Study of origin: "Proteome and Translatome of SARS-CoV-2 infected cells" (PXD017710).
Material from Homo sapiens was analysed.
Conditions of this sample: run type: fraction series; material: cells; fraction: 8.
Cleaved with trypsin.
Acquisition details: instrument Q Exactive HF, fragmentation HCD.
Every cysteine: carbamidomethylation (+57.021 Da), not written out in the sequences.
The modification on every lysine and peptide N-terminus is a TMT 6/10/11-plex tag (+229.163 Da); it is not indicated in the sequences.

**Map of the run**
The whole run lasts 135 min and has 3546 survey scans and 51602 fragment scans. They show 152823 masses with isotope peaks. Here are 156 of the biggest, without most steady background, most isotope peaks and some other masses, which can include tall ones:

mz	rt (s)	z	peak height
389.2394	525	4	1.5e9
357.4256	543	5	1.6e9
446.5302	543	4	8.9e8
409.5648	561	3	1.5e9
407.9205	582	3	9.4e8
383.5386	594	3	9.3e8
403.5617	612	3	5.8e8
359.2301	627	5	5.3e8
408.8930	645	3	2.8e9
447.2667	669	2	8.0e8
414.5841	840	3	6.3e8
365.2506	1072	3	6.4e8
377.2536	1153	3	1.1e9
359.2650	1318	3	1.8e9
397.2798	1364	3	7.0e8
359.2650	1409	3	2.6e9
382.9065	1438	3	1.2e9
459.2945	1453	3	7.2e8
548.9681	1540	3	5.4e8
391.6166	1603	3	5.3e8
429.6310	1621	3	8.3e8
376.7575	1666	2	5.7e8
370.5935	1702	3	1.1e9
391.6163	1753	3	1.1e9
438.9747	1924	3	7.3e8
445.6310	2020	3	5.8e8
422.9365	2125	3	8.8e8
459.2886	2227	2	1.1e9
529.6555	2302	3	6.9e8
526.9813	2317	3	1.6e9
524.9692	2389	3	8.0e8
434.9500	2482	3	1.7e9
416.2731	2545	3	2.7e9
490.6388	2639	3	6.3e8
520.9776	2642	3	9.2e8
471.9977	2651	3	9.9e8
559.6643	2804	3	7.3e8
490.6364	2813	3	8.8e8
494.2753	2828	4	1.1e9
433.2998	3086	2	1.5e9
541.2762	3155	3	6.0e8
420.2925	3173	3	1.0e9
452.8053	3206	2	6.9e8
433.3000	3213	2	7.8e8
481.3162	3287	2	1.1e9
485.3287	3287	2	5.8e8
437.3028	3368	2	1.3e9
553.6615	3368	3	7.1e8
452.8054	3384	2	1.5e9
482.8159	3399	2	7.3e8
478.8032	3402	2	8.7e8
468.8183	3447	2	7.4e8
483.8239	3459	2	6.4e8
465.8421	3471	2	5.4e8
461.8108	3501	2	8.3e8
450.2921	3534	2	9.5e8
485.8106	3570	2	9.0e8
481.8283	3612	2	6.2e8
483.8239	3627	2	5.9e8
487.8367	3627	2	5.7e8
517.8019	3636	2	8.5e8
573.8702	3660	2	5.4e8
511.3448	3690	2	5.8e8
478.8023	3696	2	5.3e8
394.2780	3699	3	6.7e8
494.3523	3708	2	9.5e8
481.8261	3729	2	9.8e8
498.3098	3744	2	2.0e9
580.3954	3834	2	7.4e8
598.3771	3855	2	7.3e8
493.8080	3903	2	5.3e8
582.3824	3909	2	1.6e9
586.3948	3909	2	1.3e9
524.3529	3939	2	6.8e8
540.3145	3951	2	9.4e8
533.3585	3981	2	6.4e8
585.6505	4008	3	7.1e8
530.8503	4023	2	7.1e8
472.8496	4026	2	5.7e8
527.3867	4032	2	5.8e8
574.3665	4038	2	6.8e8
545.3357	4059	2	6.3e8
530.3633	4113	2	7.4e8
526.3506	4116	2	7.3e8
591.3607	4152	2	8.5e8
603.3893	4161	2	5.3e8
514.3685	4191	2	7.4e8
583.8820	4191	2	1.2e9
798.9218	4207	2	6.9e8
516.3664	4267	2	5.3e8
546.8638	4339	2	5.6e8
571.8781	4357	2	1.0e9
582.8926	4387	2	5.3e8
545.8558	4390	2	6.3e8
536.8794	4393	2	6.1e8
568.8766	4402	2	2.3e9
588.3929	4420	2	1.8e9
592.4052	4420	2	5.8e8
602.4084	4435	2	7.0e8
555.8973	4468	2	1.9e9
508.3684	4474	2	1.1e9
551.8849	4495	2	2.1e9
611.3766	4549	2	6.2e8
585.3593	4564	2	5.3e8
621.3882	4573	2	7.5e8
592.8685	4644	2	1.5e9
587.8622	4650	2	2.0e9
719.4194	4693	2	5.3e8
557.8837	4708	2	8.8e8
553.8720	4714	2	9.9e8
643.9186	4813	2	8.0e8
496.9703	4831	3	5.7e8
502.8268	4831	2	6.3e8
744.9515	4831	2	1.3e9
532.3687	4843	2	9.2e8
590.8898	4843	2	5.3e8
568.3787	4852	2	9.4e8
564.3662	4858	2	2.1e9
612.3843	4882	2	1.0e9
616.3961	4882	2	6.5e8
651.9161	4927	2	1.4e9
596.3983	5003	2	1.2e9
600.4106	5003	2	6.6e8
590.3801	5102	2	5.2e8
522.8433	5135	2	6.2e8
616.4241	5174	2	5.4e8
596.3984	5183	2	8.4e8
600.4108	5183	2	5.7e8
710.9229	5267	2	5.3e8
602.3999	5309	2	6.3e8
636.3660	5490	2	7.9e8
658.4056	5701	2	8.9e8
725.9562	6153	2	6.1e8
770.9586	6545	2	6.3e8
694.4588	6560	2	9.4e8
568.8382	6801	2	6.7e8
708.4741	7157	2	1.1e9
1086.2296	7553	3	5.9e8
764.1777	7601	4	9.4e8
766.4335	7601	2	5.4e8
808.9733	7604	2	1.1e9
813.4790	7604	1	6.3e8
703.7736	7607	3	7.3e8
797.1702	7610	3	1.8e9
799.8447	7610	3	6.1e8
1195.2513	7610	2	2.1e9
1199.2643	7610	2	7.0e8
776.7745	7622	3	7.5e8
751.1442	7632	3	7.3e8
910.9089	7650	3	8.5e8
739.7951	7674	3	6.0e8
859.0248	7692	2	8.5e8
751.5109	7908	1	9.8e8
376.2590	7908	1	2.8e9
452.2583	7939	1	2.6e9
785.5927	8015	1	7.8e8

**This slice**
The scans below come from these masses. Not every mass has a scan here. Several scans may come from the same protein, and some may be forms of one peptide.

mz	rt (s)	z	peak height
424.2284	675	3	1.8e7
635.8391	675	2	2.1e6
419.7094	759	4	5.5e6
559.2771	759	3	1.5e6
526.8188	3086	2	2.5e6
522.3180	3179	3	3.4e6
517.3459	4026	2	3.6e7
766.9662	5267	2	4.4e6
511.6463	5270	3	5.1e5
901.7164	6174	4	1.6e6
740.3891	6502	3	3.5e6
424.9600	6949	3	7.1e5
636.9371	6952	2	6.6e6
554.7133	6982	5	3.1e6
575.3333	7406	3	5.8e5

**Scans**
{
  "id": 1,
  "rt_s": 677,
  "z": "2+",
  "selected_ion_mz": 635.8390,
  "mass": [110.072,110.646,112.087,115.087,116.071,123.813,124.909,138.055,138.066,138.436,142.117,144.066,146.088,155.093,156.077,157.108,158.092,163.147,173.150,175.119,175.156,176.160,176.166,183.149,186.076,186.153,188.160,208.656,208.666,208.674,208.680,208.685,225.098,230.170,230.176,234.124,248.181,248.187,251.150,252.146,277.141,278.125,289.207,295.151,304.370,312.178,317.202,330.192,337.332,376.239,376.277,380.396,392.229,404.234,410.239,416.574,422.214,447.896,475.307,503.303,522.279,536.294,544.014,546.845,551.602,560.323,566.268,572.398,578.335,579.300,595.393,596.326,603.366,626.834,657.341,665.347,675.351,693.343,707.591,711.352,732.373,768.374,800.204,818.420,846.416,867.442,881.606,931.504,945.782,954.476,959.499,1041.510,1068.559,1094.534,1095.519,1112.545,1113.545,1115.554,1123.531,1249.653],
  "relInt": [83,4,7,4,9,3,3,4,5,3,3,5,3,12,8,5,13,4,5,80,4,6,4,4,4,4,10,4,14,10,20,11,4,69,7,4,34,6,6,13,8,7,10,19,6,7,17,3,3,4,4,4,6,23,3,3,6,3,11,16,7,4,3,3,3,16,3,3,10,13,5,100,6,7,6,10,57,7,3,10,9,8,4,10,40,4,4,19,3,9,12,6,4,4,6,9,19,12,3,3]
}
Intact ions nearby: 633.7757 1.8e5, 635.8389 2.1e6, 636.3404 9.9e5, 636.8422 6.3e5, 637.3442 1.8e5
Top hit: SSVGN(deam)GNLHR (confidence 99%)
Ion assignments: y(1)+ = 175.12 | y(2)+ = 312.18 | y(5)+ = 596.33 | y(6)+ = 711.35 | y(7)+ = 768.37 | y(8)+ = 867.44 | y(9)+ = 954.48 | b(1)+ = 317.20 | b(2)+ = 404.23 | b(3)+ = 503.30 | b(4)+ = 560.32 | b(5)+ = 675.35 | b(6)+ = 732.37 | b(7)+ = 846.42 | b(8)+ = 959.50 | y(1)-H2O+ = 157.11 | y(1)-NH3+ = 158.09 | y(2)-NH3+ = 295.15 | y(4)-NH3+ = 522.28 | y(5)-NH3+ = 579.30 | b(5)-H2O+ = 657.34 | a(1)+ = 289.21 | a(2)+ = 376.24 | a(3)+ = 475.31 | a(7)+ = 818.42 | a(8)+ = 931.50 | precursor-H2O++ = 626.83 | int LH = 251.15 | int GNLH = 422.21 | immonium H = 110.07 | immonium R-NH3 = 112.09 | whole tag = 230.17

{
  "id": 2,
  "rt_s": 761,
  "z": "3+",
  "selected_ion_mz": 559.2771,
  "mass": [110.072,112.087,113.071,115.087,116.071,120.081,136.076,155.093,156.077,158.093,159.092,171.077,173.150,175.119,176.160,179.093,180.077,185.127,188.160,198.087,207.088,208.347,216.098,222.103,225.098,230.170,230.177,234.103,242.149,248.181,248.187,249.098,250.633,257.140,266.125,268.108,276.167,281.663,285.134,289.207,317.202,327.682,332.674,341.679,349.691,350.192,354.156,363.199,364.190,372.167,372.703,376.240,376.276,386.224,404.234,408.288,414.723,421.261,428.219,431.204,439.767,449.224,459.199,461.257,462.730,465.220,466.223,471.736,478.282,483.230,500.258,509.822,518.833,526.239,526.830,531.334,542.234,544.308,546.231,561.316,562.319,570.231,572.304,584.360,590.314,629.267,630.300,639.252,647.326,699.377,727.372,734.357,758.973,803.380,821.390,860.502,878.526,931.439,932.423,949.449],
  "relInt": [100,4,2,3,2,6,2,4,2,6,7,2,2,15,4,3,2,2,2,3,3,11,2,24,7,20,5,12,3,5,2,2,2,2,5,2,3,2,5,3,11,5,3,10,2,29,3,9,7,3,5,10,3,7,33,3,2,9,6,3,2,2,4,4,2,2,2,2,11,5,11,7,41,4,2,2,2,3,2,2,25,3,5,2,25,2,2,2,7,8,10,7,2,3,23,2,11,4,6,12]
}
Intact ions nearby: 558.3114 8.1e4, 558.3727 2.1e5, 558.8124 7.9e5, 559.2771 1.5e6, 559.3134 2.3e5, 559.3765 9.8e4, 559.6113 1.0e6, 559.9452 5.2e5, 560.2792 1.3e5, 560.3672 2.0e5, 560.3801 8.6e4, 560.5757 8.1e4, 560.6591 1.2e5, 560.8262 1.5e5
Top hit: SSWHQSSFHSTR (confidence 99%)
Ion assignments: y(1)+ = 175.12 | y(2)+ = 276.17 | y(3)+ = 363.20 | y(4)+ = 500.26 | y(4)++ = 250.63 | y(5)+ = 647.33 | y(6)+ = 734.36 | y(7)+ = 821.39 | y(8)+ = 949.45 | b(1)+ = 317.20 | b(2)+ = 404.23 | b(3)+ = 590.31 | b(4)+ = 727.37 | b(4)++ = 364.19 | b(5)++ = 428.22 | b(6)++ = 471.74 | y(1)-NH3+ = 158.09 | y(4)-NH3+ = 483.23 | y(5)-NH3+ = 630.30 | y(7)-H2O+ = 803.38 | y(8)-H2O+ = 931.44 | y(8)-NH3+ = 932.42 | y(8)-H2O++ = 466.22 | b(2)-H2O+ = 386.22 | b(3)-H2O+ = 572.30 | b(6)-H2O++ = 462.73 | a(1)+ = 289.21 | a(2)+ = 376.24 | a(3)+ = 562.32 | a(4)+ = 699.38 | int QS-H2O = 198.09 | int HS-H2O = 207.09 | int QS = 216.10 | int HS = 225.10 | int FH-CO = 257.14 | int HQ = 266.13 | int FH = 285.13 | int SFH-H2O = 354.16 | int SFH = 372.17 | int SSFH = 459.20 | immonium H = 110.07 | immonium R-NH3 = 112.09 | immonium F = 120.08 | immonium W = 159.09 | whole tag = 230.17

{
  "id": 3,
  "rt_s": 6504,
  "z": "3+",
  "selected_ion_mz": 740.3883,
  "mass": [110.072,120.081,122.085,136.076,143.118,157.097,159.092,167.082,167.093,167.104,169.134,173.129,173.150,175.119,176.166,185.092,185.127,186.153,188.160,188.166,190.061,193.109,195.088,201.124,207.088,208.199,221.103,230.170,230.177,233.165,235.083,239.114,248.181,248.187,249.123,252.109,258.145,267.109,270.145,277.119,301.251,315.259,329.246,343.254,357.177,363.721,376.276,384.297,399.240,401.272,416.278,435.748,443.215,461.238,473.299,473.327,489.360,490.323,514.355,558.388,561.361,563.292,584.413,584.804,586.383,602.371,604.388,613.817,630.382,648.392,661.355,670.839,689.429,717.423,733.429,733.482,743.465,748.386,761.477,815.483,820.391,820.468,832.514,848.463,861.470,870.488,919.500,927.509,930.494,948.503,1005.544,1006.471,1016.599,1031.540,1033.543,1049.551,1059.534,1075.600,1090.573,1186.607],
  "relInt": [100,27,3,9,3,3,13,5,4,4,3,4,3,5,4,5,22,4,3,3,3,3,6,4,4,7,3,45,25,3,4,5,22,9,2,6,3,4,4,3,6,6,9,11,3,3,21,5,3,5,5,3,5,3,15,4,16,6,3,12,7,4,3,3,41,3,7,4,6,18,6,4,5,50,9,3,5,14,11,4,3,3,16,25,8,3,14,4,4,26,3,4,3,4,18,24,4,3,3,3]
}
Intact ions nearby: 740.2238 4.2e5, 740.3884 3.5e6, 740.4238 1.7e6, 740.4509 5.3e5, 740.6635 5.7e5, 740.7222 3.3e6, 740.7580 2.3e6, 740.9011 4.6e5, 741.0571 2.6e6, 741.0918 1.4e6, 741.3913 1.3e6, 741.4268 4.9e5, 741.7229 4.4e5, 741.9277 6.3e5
Top hit: no reliable match
Part of the spectrum fits: IFASIAPSIYGHEDIK [z=3] - y(1)+ = 376.28 | y(2)+ = 489.36 | b(2)+ = 490.32 | b(3)+ = 561.36 | y(3)+ = 604.39 | b(4)+ = 648.39 | y(4)+ = 733.43 | b(5)+ = 761.48 | b(6)+ = 832.51 | y(5)+ = 870.49 | y(6)+ = 927.51 | b(8)+ = 1016.60 | y(7)+ = 1090.57

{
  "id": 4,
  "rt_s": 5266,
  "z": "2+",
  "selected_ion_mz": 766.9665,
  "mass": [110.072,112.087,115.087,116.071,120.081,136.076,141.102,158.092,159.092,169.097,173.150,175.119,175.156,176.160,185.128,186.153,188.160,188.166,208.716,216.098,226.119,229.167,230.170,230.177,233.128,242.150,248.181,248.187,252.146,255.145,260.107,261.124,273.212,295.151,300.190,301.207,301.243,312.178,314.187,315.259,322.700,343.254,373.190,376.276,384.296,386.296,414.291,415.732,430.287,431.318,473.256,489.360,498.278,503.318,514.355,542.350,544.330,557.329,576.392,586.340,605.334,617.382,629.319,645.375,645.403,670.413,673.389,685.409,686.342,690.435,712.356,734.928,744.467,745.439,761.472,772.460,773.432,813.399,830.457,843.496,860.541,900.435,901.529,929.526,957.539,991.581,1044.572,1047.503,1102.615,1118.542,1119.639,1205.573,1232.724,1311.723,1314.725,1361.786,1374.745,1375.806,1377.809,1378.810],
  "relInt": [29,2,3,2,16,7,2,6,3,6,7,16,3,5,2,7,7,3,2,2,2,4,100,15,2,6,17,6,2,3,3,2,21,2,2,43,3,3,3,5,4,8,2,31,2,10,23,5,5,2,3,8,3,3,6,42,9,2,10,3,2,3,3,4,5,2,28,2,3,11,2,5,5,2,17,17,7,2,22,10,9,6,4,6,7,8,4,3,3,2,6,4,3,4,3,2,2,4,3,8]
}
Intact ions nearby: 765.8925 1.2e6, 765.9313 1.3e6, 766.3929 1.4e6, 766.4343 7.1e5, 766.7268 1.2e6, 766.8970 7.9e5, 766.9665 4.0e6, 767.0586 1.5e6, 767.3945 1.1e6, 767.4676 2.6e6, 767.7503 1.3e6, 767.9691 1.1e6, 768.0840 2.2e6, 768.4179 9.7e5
Top hit: AIQMVANSLK (confidence 99%)
Ion assignments: y(1)+ = 376.28 | y(2)+ = 489.36 | y(3)+ = 576.39 | y(4)+ = 690.44 | y(5)+ = 761.47 | y(6)+ = 860.54 | y(7)+ = 991.58 | y(8)+ = 1119.64 | y(9)+ = 1232.72 | b(1)+ = 301.21 | b(2)+ = 414.29 | b(3)+ = 542.35 | b(4)+ = 673.39 | b(5)+ = 772.46 | b(6)+ = 843.50 | b(7)+ = 957.54 | b(8)+ = 1044.57 | y(8)-NH3+ = 1102.62 | a(1)+ = 273.21 | a(2)+ = 386.30 | a(3)+ = 514.36 | a(5)+ = 744.47 | int IQM = 373.19 | whole tag = 230.17

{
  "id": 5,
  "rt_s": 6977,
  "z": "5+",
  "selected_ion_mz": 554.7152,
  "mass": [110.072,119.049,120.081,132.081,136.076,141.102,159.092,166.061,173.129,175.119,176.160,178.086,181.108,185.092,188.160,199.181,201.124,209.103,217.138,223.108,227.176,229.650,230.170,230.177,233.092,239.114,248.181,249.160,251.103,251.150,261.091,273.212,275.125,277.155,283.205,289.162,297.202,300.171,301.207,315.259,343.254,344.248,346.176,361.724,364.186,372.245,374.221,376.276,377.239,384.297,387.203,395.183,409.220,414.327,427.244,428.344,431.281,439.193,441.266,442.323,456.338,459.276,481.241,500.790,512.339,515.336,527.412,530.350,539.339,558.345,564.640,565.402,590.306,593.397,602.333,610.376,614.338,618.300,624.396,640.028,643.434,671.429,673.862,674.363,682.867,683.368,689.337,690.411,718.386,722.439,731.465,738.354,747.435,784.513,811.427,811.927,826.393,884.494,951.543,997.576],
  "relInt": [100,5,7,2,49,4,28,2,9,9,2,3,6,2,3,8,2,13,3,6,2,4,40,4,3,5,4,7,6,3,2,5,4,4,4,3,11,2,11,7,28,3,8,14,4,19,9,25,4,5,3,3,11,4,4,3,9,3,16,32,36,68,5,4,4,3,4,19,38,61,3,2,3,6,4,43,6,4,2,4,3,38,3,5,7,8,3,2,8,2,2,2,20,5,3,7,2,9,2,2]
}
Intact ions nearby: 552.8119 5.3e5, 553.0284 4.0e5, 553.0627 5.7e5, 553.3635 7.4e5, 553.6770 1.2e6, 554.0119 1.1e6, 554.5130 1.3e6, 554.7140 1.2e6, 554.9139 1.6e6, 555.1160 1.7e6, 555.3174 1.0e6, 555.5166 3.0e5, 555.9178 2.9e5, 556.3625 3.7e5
Top hit: AASVLLYSLWAHTELHHAYK isolated at M+1 (confidence 99%)
Ion assignments: y(1)+ = 376.28 | y(2)+ = 539.34 | y(3)+ = 610.38 | y(4)+ = 747.44 | y(4)++ = 374.22 | y(5)+ = 884.49 | y(6)+ = 997.58 | y(8)++ = 614.34 | y(9)++ = 682.87 | y(10)++ = 718.39 | y(11)++ = 811.43 | b(1)+ = 301.21 | b(2)+ = 372.25 | b(3)+ = 459.28 | b(4)+ = 558.35 | b(5)+ = 671.43 | b(6)+ = 784.51 | y(9)-H2O++ = 673.86 | b(3)-H2O+ = 441.27 | a(1)+ = 273.21 | a(2)+ = 344.25 | a(3)+ = 431.28 | a(4)+ = 530.35 | a(5)+ = 643.43 | int SL-CO = 173.13 | int AH-CO = 181.11 | int LL-CO = 199.18 | int SL = 201.12 | int AH = 209.10 | int YS-CO = 223.11 | int LL = 227.18 | int YS-H2O = 233.09 | int HT = 239.11 | int LY-CO = 249.16 | int YS = 251.10 | int LH = 251.15 | int HH = 275.13 | int LY = 277.16 | int LW = 300.17 | int LYS-H2O = 346.18 | int LYS = 364.19 | int SLW = 387.20 | int WAH = 395.18 | int AHTE = 439.19 | int HTEL = 481.24 | immonium H = 110.07 | immonium Y = 136.08 | immonium W = 159.09 | whole tag = 230.17 | y(9)-H2O++ 13C = 674.36 | y(9)++ 13C = 683.37 | y(11)++ 13C = 811.93

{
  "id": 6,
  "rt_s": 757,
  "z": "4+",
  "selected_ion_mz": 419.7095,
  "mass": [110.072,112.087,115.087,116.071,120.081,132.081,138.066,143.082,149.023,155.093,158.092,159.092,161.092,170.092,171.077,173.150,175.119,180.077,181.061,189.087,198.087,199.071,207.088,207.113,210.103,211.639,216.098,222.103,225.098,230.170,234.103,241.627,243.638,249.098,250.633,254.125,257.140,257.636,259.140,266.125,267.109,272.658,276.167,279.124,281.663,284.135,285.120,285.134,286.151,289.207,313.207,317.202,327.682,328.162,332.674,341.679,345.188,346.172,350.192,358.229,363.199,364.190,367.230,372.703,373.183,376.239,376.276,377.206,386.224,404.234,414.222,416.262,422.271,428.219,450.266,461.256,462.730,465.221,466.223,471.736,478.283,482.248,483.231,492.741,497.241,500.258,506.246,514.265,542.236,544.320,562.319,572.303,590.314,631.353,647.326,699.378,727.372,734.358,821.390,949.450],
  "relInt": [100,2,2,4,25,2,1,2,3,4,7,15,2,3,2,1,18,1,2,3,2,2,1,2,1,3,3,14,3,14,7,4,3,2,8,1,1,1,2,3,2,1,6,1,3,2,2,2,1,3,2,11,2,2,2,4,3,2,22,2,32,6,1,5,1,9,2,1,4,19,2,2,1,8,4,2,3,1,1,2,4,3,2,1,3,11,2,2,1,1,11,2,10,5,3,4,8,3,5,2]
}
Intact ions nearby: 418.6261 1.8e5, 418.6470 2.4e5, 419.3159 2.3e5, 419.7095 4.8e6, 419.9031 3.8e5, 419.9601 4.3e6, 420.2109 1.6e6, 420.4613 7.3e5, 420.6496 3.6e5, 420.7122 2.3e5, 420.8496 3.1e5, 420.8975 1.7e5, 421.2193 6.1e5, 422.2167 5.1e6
Same neutral mass as scan 2, at another charge and at about the same time. Recurring here: scan 2's y(2)+, y(3)+, y(4)+, y(4)++, y(5)+, y(6)+, y(7)+ and y(8)+.
Top hit: SSWHQSSFHSTR (confidence 99%)
Ion assignments: y(1)+ = 175.12 | y(2)+ = 276.17 | y(3)+ = 363.20 | y(4)+ = 500.26 | y(4)++ = 250.63 | y(5)+ = 647.33 | y(6)+ = 734.36 | y(7)+ = 821.39 | y(8)+ = 949.45 | b(1)+ = 317.20 | b(2)+ = 404.23 | b(3)+ = 590.31 | b(4)+ = 727.37 | b(4)++ = 364.19 | b(5)++ = 428.22 | b(6)++ = 471.74 | y(1)-NH3+ = 158.09 | y(2)-NH3+ = 259.14 | y(3)-H2O+ = 345.19 | y(3)-NH3+ = 346.17 | y(4)-H2O+ = 482.25 | y(4)-NH3+ = 483.23 | y(4)-H2O++ = 241.63 | y(8)-H2O++ = 466.22 | b(2)-H2O+ = 386.22 | b(3)-H2O+ = 572.30 | b(6)-H2O++ = 462.73 | b(7)-H2O++ = 506.25 | a(1)+ = 289.21 | a(2)+ = 376.24 | a(3)+ = 562.32 | a(4)+ = 699.38 | int ST-CO = 161.09 | int ST-H2O = 171.08 | int ST = 189.09 | int QS-H2O = 198.09 | int HS-H2O = 207.09 | int QS = 216.10 | int HS = 225.10 | int FH-CO = 257.14 | int HQ = 266.13 | int FH = 285.13 | immonium H = 110.07 | immonium R-NH3 = 112.09 | immonium F = 120.08 | immonium W = 159.09 | whole tag = 230.17

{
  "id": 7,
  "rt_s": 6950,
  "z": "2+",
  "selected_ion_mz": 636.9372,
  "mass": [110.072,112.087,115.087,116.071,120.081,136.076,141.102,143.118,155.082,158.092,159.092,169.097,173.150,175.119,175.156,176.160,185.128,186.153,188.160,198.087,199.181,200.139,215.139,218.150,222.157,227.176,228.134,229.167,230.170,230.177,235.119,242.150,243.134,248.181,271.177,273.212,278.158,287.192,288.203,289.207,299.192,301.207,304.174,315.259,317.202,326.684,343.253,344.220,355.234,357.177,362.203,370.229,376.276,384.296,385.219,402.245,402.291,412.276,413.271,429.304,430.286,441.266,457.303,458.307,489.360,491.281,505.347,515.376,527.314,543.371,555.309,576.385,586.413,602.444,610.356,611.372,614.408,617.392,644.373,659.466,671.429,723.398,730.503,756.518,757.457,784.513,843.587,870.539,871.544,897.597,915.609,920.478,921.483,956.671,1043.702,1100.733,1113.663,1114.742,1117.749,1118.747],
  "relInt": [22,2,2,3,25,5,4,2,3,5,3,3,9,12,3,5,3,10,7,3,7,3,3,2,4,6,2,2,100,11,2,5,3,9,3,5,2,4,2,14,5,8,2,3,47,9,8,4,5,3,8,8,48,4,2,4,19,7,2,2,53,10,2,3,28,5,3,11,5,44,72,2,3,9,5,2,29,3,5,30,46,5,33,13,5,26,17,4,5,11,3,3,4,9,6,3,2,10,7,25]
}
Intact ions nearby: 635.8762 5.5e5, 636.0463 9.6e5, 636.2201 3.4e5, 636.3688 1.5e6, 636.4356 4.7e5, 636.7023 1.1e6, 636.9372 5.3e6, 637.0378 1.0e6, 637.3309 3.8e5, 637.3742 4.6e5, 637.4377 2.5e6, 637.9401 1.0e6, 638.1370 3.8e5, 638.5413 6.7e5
Top hit: SLLAGLLK (confidence 99%)
Ion assignments: y(1)+ = 376.28 | y(2)+ = 489.36 | y(3)+ = 602.44 | y(4)+ = 659.47 | y(5)+ = 730.50 | y(6)+ = 843.59 | y(7)+ = 956.67 | b(1)+ = 317.20 | b(2)+ = 430.29 | b(3)+ = 543.37 | b(4)+ = 614.41 | b(5)+ = 671.43 | b(6)+ = 784.51 | b(7)+ = 897.60 | b(2)-H2O+ = 412.28 | a(1)+ = 289.21 | a(2)+ = 402.29 | a(3)+ = 515.38 | a(4)+ = 586.41 | a(6)+ = 756.52 | int LA = 185.13 | int LL-CO = 199.18 | int LL = 227.18 | int LAG = 242.15 | int LLAG = 355.23 | whole tag = 230.17

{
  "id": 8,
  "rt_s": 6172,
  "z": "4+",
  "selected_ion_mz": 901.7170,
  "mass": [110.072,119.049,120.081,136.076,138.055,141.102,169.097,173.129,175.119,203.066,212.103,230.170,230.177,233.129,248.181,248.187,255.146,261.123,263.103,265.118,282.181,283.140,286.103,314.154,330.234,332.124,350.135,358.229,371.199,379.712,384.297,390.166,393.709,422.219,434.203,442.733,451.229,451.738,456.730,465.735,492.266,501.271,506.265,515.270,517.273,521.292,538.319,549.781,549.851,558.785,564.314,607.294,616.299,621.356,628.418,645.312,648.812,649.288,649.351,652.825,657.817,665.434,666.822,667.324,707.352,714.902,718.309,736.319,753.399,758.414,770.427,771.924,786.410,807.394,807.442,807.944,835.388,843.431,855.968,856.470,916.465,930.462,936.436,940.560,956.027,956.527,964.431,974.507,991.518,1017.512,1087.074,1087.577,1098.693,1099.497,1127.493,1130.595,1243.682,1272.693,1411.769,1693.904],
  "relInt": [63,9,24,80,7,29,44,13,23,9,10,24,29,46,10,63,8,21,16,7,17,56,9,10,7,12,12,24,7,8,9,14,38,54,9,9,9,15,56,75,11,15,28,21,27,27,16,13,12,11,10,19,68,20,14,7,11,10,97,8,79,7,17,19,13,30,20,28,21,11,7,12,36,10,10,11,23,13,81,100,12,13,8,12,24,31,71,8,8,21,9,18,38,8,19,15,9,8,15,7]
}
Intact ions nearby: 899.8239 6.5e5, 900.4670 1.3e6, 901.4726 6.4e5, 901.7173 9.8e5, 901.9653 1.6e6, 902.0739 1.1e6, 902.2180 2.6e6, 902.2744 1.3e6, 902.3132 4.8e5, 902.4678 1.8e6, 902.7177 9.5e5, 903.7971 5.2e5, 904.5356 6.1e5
Top hit: QYQHGSVSDTVFDSIPANPALLTYPRPGTSR (confidence 99%)
Ion assignments: y(1)+ = 175.12 | y(5)+ = 517.27 | y(7)+ = 770.43 | y(13)++ = 714.90 | y(14)++ = 771.92 | y(15)++ = 807.44 | y(16)++ = 855.97 | y(18)++ = 956.03 | y(20)++ = 1087.07 | b(1)+ = 358.23 | b(2)+ = 521.29 | b(3)+ = 649.35 | b(4)+ = 786.41 | b(4)++ = 393.71 | b(5)+ = 843.43 | b(5)++ = 422.22 | b(6)+ = 930.46 | b(6)++ = 465.74 | b(7)++ = 515.27 | b(8)++ = 558.79 | b(9)++ = 616.30 | b(10)++ = 666.82 | y(7)-NH3+ = 753.40 | y(8)-NH3+ = 916.47 | y(9)-NH3+ = 1017.51 | y(10)-NH3+ = 1130.60 | y(11)-NH3+ = 1243.68 | y(13)-NH3+ = 1411.77 | y(16)-NH3+ = 1693.90 | b(6)-H2O++ = 456.73 | b(7)-H2O++ = 506.27 | b(8)-H2O++ = 549.78 | b(9)-H2O++ = 607.29 | b(10)-H2O++ = 657.82 | b(11)-H2O++ = 707.35 | a(1)+ = 330.23 | a(3)+ = 621.36 | a(4)+ = 758.41 | int PA-CO = 141.10 | int PA = 169.10 | int SD = 203.07 | int NP = 212.10 | int YP-CO = 233.13 | int YP = 261.12 | int FD = 263.10 | int TY = 265.12 | int IPA = 282.18 | int PAN = 283.14 | int FDS-H2O = 332.12 | int FDS = 350.14 | int PANPA = 451.23 | int PANPAL = 564.31 | immonium H = 110.07 | immonium F = 120.08 | immonium Y = 136.08 | whole tag = 230.17 | b(10)++ 13C = 667.32 | y(15)++ 13C = 807.94 | y(16)++ 13C = 856.47 | y(18)++ 13C = 956.53 | y(20)++ 13C = 1087.58

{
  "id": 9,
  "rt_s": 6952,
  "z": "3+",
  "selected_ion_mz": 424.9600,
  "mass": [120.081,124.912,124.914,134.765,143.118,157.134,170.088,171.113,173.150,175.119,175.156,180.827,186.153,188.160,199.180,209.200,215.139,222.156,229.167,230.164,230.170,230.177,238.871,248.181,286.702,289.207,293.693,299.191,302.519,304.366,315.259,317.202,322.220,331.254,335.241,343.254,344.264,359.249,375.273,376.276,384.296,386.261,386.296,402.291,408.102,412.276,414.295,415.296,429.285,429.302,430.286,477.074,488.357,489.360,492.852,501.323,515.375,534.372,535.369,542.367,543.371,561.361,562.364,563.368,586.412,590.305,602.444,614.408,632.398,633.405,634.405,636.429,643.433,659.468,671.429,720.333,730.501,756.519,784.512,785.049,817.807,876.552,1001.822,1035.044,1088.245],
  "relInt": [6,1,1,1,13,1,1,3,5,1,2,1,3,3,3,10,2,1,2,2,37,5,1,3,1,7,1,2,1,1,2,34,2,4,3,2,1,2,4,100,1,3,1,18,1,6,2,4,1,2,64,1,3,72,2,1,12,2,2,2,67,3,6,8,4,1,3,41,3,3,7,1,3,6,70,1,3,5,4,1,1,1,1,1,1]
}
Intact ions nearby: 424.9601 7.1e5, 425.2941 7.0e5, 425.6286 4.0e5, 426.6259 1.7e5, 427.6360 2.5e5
Same neutral mass as scan 7, at another charge and at about the same time. Shared peaks include that scan's b(4)+, b(5)+, b(6)+, y(1)+, y(2)+, y(3)+, y(4)+ and y(5)+.
Top hit: SLLAGLLK (confidence 99%)
Ion assignments: y(1)+ = 376.28 | y(2)+ = 489.36 | y(3)+ = 602.44 | y(4)+ = 659.47 | y(5)+ = 730.50 | b(1)+ = 317.20 | b(2)+ = 430.29 | b(3)+ = 543.37 | b(4)+ = 614.41 | b(5)+ = 671.43 | b(6)+ = 784.51 | y(1)-NH3+ = 359.25 | b(2)-H2O+ = 412.28 | a(1)+ = 289.21 | a(2)+ = 402.29 | a(3)+ = 515.38 | a(4)+ = 586.41 | a(5)+ = 643.43 | a(6)+ = 756.52 | int GL-CO = 143.12 | int GL = 171.11 | whole tag = 230.17

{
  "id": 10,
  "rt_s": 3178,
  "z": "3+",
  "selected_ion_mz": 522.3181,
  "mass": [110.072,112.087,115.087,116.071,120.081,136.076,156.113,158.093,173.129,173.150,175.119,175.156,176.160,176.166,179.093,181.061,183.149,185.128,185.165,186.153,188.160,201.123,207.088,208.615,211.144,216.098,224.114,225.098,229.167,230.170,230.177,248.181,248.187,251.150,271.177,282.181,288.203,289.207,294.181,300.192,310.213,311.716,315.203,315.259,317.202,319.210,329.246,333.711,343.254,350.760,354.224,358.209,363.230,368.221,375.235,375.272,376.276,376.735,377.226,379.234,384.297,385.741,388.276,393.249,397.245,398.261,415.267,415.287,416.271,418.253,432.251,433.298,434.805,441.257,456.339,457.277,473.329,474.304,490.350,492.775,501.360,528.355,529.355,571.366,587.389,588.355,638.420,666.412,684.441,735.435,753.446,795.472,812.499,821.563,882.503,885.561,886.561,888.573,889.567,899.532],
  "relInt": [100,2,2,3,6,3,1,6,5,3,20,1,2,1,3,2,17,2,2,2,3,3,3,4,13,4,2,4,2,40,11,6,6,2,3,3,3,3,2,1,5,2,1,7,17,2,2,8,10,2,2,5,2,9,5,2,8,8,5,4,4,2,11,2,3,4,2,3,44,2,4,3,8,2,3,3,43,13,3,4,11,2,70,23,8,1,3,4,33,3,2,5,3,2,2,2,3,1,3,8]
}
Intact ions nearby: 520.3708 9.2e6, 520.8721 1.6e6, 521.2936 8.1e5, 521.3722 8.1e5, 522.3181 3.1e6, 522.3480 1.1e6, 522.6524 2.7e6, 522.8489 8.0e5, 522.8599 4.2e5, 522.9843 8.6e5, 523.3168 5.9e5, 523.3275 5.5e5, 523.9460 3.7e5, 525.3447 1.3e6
Top hit: SVLHSQPIVSIR (confidence 99%)
Ion assignments: y(1)+ = 175.12 | y(2)+ = 288.20 | y(3)+ = 375.24 | y(4)+ = 474.30 | y(5)+ = 587.39 | y(6)+ = 684.44 | y(7)+ = 812.50 | y(8)+ = 899.53 | b(1)+ = 317.20 | b(2)+ = 416.27 | b(3)+ = 529.36 | b(4)+ = 666.41 | b(4)++ = 333.71 | b(5)+ = 753.45 | b(5)++ = 377.23 | b(6)++ = 441.26 | y(1)-NH3+ = 158.09 | y(2)-NH3+ = 271.18 | y(3)-NH3+ = 358.21 | y(4)-NH3+ = 457.28 | y(7)-NH3+ = 795.47 | y(8)-NH3+ = 882.50 | b(2)-H2O+ = 398.26 | b(5)-H2O+ = 735.44 | b(5)-H2O++ = 368.22 | b(6)-H2O++ = 432.25 | a(1)+ = 289.21 | a(2)+ = 388.28 | a(3)+ = 501.36 | a(4)+ = 638.42 | int SI-CO = 173.13 | int PI-CO = 183.15 | int SI = 201.12 | int HS-H2O = 207.09 | int PI = 211.14 | int SQ = 216.10 | int HS = 225.10 | int LH = 251.15 | int IVS-H2O = 282.18 | int IVS = 300.19 | int PIV = 310.21 | int PIVS = 397.25 | immonium H = 110.07 | immonium R-NH3 = 112.09 | whole tag = 230.17

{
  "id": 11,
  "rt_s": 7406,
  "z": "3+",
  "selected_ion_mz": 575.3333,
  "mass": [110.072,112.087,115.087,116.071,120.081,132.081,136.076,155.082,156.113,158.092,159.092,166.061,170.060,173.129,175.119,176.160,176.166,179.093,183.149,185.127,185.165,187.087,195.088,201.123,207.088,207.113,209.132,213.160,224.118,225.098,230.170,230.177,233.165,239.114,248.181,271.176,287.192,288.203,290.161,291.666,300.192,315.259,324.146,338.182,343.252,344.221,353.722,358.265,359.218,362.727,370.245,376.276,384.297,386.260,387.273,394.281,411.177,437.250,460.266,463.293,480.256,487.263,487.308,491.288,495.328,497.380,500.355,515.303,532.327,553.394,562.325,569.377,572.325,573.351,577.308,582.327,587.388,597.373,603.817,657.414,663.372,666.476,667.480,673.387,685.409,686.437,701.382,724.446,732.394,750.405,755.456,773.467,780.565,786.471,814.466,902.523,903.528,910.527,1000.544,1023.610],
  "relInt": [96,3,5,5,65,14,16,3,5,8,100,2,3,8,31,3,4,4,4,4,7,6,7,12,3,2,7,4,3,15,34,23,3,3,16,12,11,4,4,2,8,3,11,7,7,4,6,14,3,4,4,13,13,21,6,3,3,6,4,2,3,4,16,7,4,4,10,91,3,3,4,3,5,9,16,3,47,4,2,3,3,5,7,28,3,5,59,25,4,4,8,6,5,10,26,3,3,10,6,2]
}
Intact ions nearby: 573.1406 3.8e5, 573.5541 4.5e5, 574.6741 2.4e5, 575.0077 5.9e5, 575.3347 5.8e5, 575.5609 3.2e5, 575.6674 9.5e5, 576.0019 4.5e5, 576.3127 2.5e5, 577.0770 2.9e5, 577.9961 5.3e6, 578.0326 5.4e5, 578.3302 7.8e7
Top hit: GVEWLWHSIVIR (confidence 99%)
Ion assignments: y(1)+ = 175.12 | y(2)+ = 288.20 | y(3)+ = 387.27 | y(4)+ = 500.36 | y(5)+ = 587.39 | y(6)+ = 724.45 | y(6)++ = 362.73 | y(7)+ = 910.53 | y(8)+ = 1023.61 | b(1)+ = 287.19 | b(2)+ = 386.26 | b(3)+ = 515.30 | b(4)+ = 701.38 | b(5)+ = 814.47 | b(6)+ = 1000.54 | y(1)-NH3+ = 158.09 | y(2)-NH3+ = 271.18 | y(3)-NH3+ = 370.25 | y(5)-H2O+ = 569.38 | y(6)-H2O++ = 353.72 | b(8)-H2O++ = 603.82 | a(2)+ = 358.27 | a(3)+ = 487.31 | a(4)+ = 673.39 | a(5)+ = 786.47 | int SI-CO = 173.13 | int IV-CO = 185.17 | int SI = 201.12 | int HS-H2O = 207.09 | int IV = 213.16 | int HS = 225.10 | int SIV = 300.19 | int WH = 324.15 | int HSI = 338.18 | int WHS = 411.18 | int HSIV = 437.25 | immonium H = 110.07 | immonium R-NH3 = 112.09 | immonium W = 159.09 | whole tag = 230.17

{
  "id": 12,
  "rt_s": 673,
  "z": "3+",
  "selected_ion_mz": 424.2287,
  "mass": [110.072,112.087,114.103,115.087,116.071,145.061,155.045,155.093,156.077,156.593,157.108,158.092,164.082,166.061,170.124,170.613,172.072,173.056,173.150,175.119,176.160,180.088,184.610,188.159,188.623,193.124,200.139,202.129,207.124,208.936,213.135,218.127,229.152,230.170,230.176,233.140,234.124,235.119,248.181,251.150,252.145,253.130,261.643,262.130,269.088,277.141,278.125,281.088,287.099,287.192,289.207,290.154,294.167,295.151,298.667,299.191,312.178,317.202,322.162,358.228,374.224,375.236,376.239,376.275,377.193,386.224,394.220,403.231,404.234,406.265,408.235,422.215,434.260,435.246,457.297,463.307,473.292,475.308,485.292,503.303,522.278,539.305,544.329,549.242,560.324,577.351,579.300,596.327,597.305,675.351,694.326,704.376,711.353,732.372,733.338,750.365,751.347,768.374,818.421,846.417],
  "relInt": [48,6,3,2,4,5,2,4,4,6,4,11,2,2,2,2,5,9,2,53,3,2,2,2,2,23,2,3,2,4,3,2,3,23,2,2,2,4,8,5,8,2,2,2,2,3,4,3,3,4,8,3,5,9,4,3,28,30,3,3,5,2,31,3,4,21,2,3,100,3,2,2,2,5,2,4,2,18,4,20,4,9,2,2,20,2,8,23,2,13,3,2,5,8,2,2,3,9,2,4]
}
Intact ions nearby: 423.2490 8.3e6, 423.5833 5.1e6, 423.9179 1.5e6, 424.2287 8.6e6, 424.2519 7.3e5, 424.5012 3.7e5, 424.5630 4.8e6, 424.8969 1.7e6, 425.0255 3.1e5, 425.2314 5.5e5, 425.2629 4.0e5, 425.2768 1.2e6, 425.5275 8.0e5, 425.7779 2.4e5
Same neutral mass as scan 1, in a different charge state and at about the same time. The peaks in common include scan 1's b(5)+, b(6)+, b(7)+, y(1)+, y(2)+, y(5)+, y(6)+ and y(7)+.
Top hit: SSVGN(deam)GNLHR (confidence 99%)
Ion assignments: y(1)+ = 175.12 | y(2)+ = 312.18 | y(2)++ = 156.59 | y(3)++ = 213.14 | y(4)+ = 539.31 | y(5)+ = 596.33 | y(5)++ = 298.67 | y(6)+ = 711.35 | y(7)+ = 768.37 | b(1)+ = 317.20 | b(2)+ = 404.23 | b(3)+ = 503.30 | b(4)+ = 560.32 | b(5)+ = 675.35 | b(6)+ = 732.37 | b(7)+ = 846.42 | y(1)-H2O+ = 157.11 | y(1)-NH3+ = 158.09 | y(2)-H2O+ = 294.17 | y(2)-NH3+ = 295.15 | y(3)-NH3+ = 408.24 | y(4)-NH3+ = 522.28 | y(4)-NH3++ = 261.64 | y(5)-NH3+ = 579.30 | y(5)-NH3++ = 290.15 | y(6)-NH3+ = 694.33 | y(7)-NH3+ = 751.35 | b(2)-H2O+ = 386.22 | b(3)-H2O+ = 485.29 | a(1)+ = 289.21 | a(2)+ = 376.24 | a(3)+ = 475.31 | a(6)+ = 704.38 | a(7)+ = 818.42 | int GN(deam)-CO = 145.06 | int GN = 172.07 | int GN(deam) = 173.06 | int LH = 251.15 | int N(deam)GN = 287.10 | int GNLH = 422.22 | immonium H = 110.07 | immonium R-NH3 = 112.09 | whole tag = 230.17

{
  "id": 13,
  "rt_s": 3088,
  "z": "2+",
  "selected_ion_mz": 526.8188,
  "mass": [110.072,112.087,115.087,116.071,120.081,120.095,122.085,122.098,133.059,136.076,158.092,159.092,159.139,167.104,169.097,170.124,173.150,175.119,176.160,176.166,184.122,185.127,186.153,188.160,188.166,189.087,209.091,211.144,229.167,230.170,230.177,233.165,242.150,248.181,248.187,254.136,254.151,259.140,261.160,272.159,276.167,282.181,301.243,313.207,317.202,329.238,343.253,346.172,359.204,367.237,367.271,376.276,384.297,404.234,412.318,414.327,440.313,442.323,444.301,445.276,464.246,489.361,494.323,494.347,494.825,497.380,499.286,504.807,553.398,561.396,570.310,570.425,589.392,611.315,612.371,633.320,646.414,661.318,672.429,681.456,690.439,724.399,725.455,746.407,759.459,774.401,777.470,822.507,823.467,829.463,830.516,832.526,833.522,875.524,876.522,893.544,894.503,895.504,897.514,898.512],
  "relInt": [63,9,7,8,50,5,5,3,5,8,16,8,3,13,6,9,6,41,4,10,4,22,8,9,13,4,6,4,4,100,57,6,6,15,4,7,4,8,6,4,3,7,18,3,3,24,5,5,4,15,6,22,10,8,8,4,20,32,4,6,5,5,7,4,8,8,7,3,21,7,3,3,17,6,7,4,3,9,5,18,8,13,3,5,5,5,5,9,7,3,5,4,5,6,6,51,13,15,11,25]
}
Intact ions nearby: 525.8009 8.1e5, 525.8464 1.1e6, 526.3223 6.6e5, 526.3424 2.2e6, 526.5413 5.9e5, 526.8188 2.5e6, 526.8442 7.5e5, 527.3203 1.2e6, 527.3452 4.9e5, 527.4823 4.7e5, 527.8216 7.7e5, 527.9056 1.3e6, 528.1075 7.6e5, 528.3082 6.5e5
Top hit: VLFTSTR (confidence 99%)
Ion assignments: y(1)+ = 175.12 | y(2)+ = 276.17 | y(4)+ = 464.25 | y(5)+ = 611.32 | y(6)+ = 724.40 | b(1)+ = 329.24 | b(2)+ = 442.32 | b(3)+ = 589.39 | b(4)+ = 690.44 | b(5)+ = 777.47 | y(1)-NH3+ = 158.09 | y(2)-NH3+ = 259.14 | y(3)-NH3+ = 346.17 | b(4)-H2O+ = 672.43 | b(5)-H2O+ = 759.46 | a(1)+ = 301.24 | a(2)+ = 414.33 | a(3)+ = 561.40 | immonium R-NH3 = 112.09 | immonium F = 120.08 | whole tag = 230.17

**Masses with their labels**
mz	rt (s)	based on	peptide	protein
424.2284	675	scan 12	SSVGN(deam)GNLHR	PKP2
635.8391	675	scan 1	SSVGN(deam)GNLHR	PKP2
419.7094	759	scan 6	SSWHQSSFHSTR	PKP2
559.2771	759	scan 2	SSWHQSSFHSTR	PKP2
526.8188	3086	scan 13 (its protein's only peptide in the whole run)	VLFTSTR	SETD1A (rests on one peptide)
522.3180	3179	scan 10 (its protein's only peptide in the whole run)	SVLHSQPIVSIR	APBB2 (rests on one peptide)
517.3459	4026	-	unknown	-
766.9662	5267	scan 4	AIQMVANSLK	AKT2
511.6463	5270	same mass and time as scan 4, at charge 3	AIQMVANSLK	AKT2
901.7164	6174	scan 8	QYQHGSVSDTVFDSIPANPALLTYPRPGTSR	PKP2
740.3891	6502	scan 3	unknown	-
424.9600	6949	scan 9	SLLAGLLK	AKT2
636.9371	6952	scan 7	SLLAGLLK	AKT2
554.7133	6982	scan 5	AASVLLYSLWAHTELHHAYK isolated at M+1	PKP2
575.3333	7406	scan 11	GVEWLWHSIVIR	PKP2

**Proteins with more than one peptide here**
- Scans 1, 2, 5, 6, 8, 11 and 12: 5 peptides of Plakophilin-2 (PKP2, Q99959). These scans cover residues 70-79, 220-250, 288-299, 673-684 and 839-858 of its 881 residues.
- Scans 4, 7 and 9: 2 peptides of RAC-beta serine/threonine-protein kinase (AKT2, P31751). These scans cover residues 102-111 and 379-386 of its 481 residues.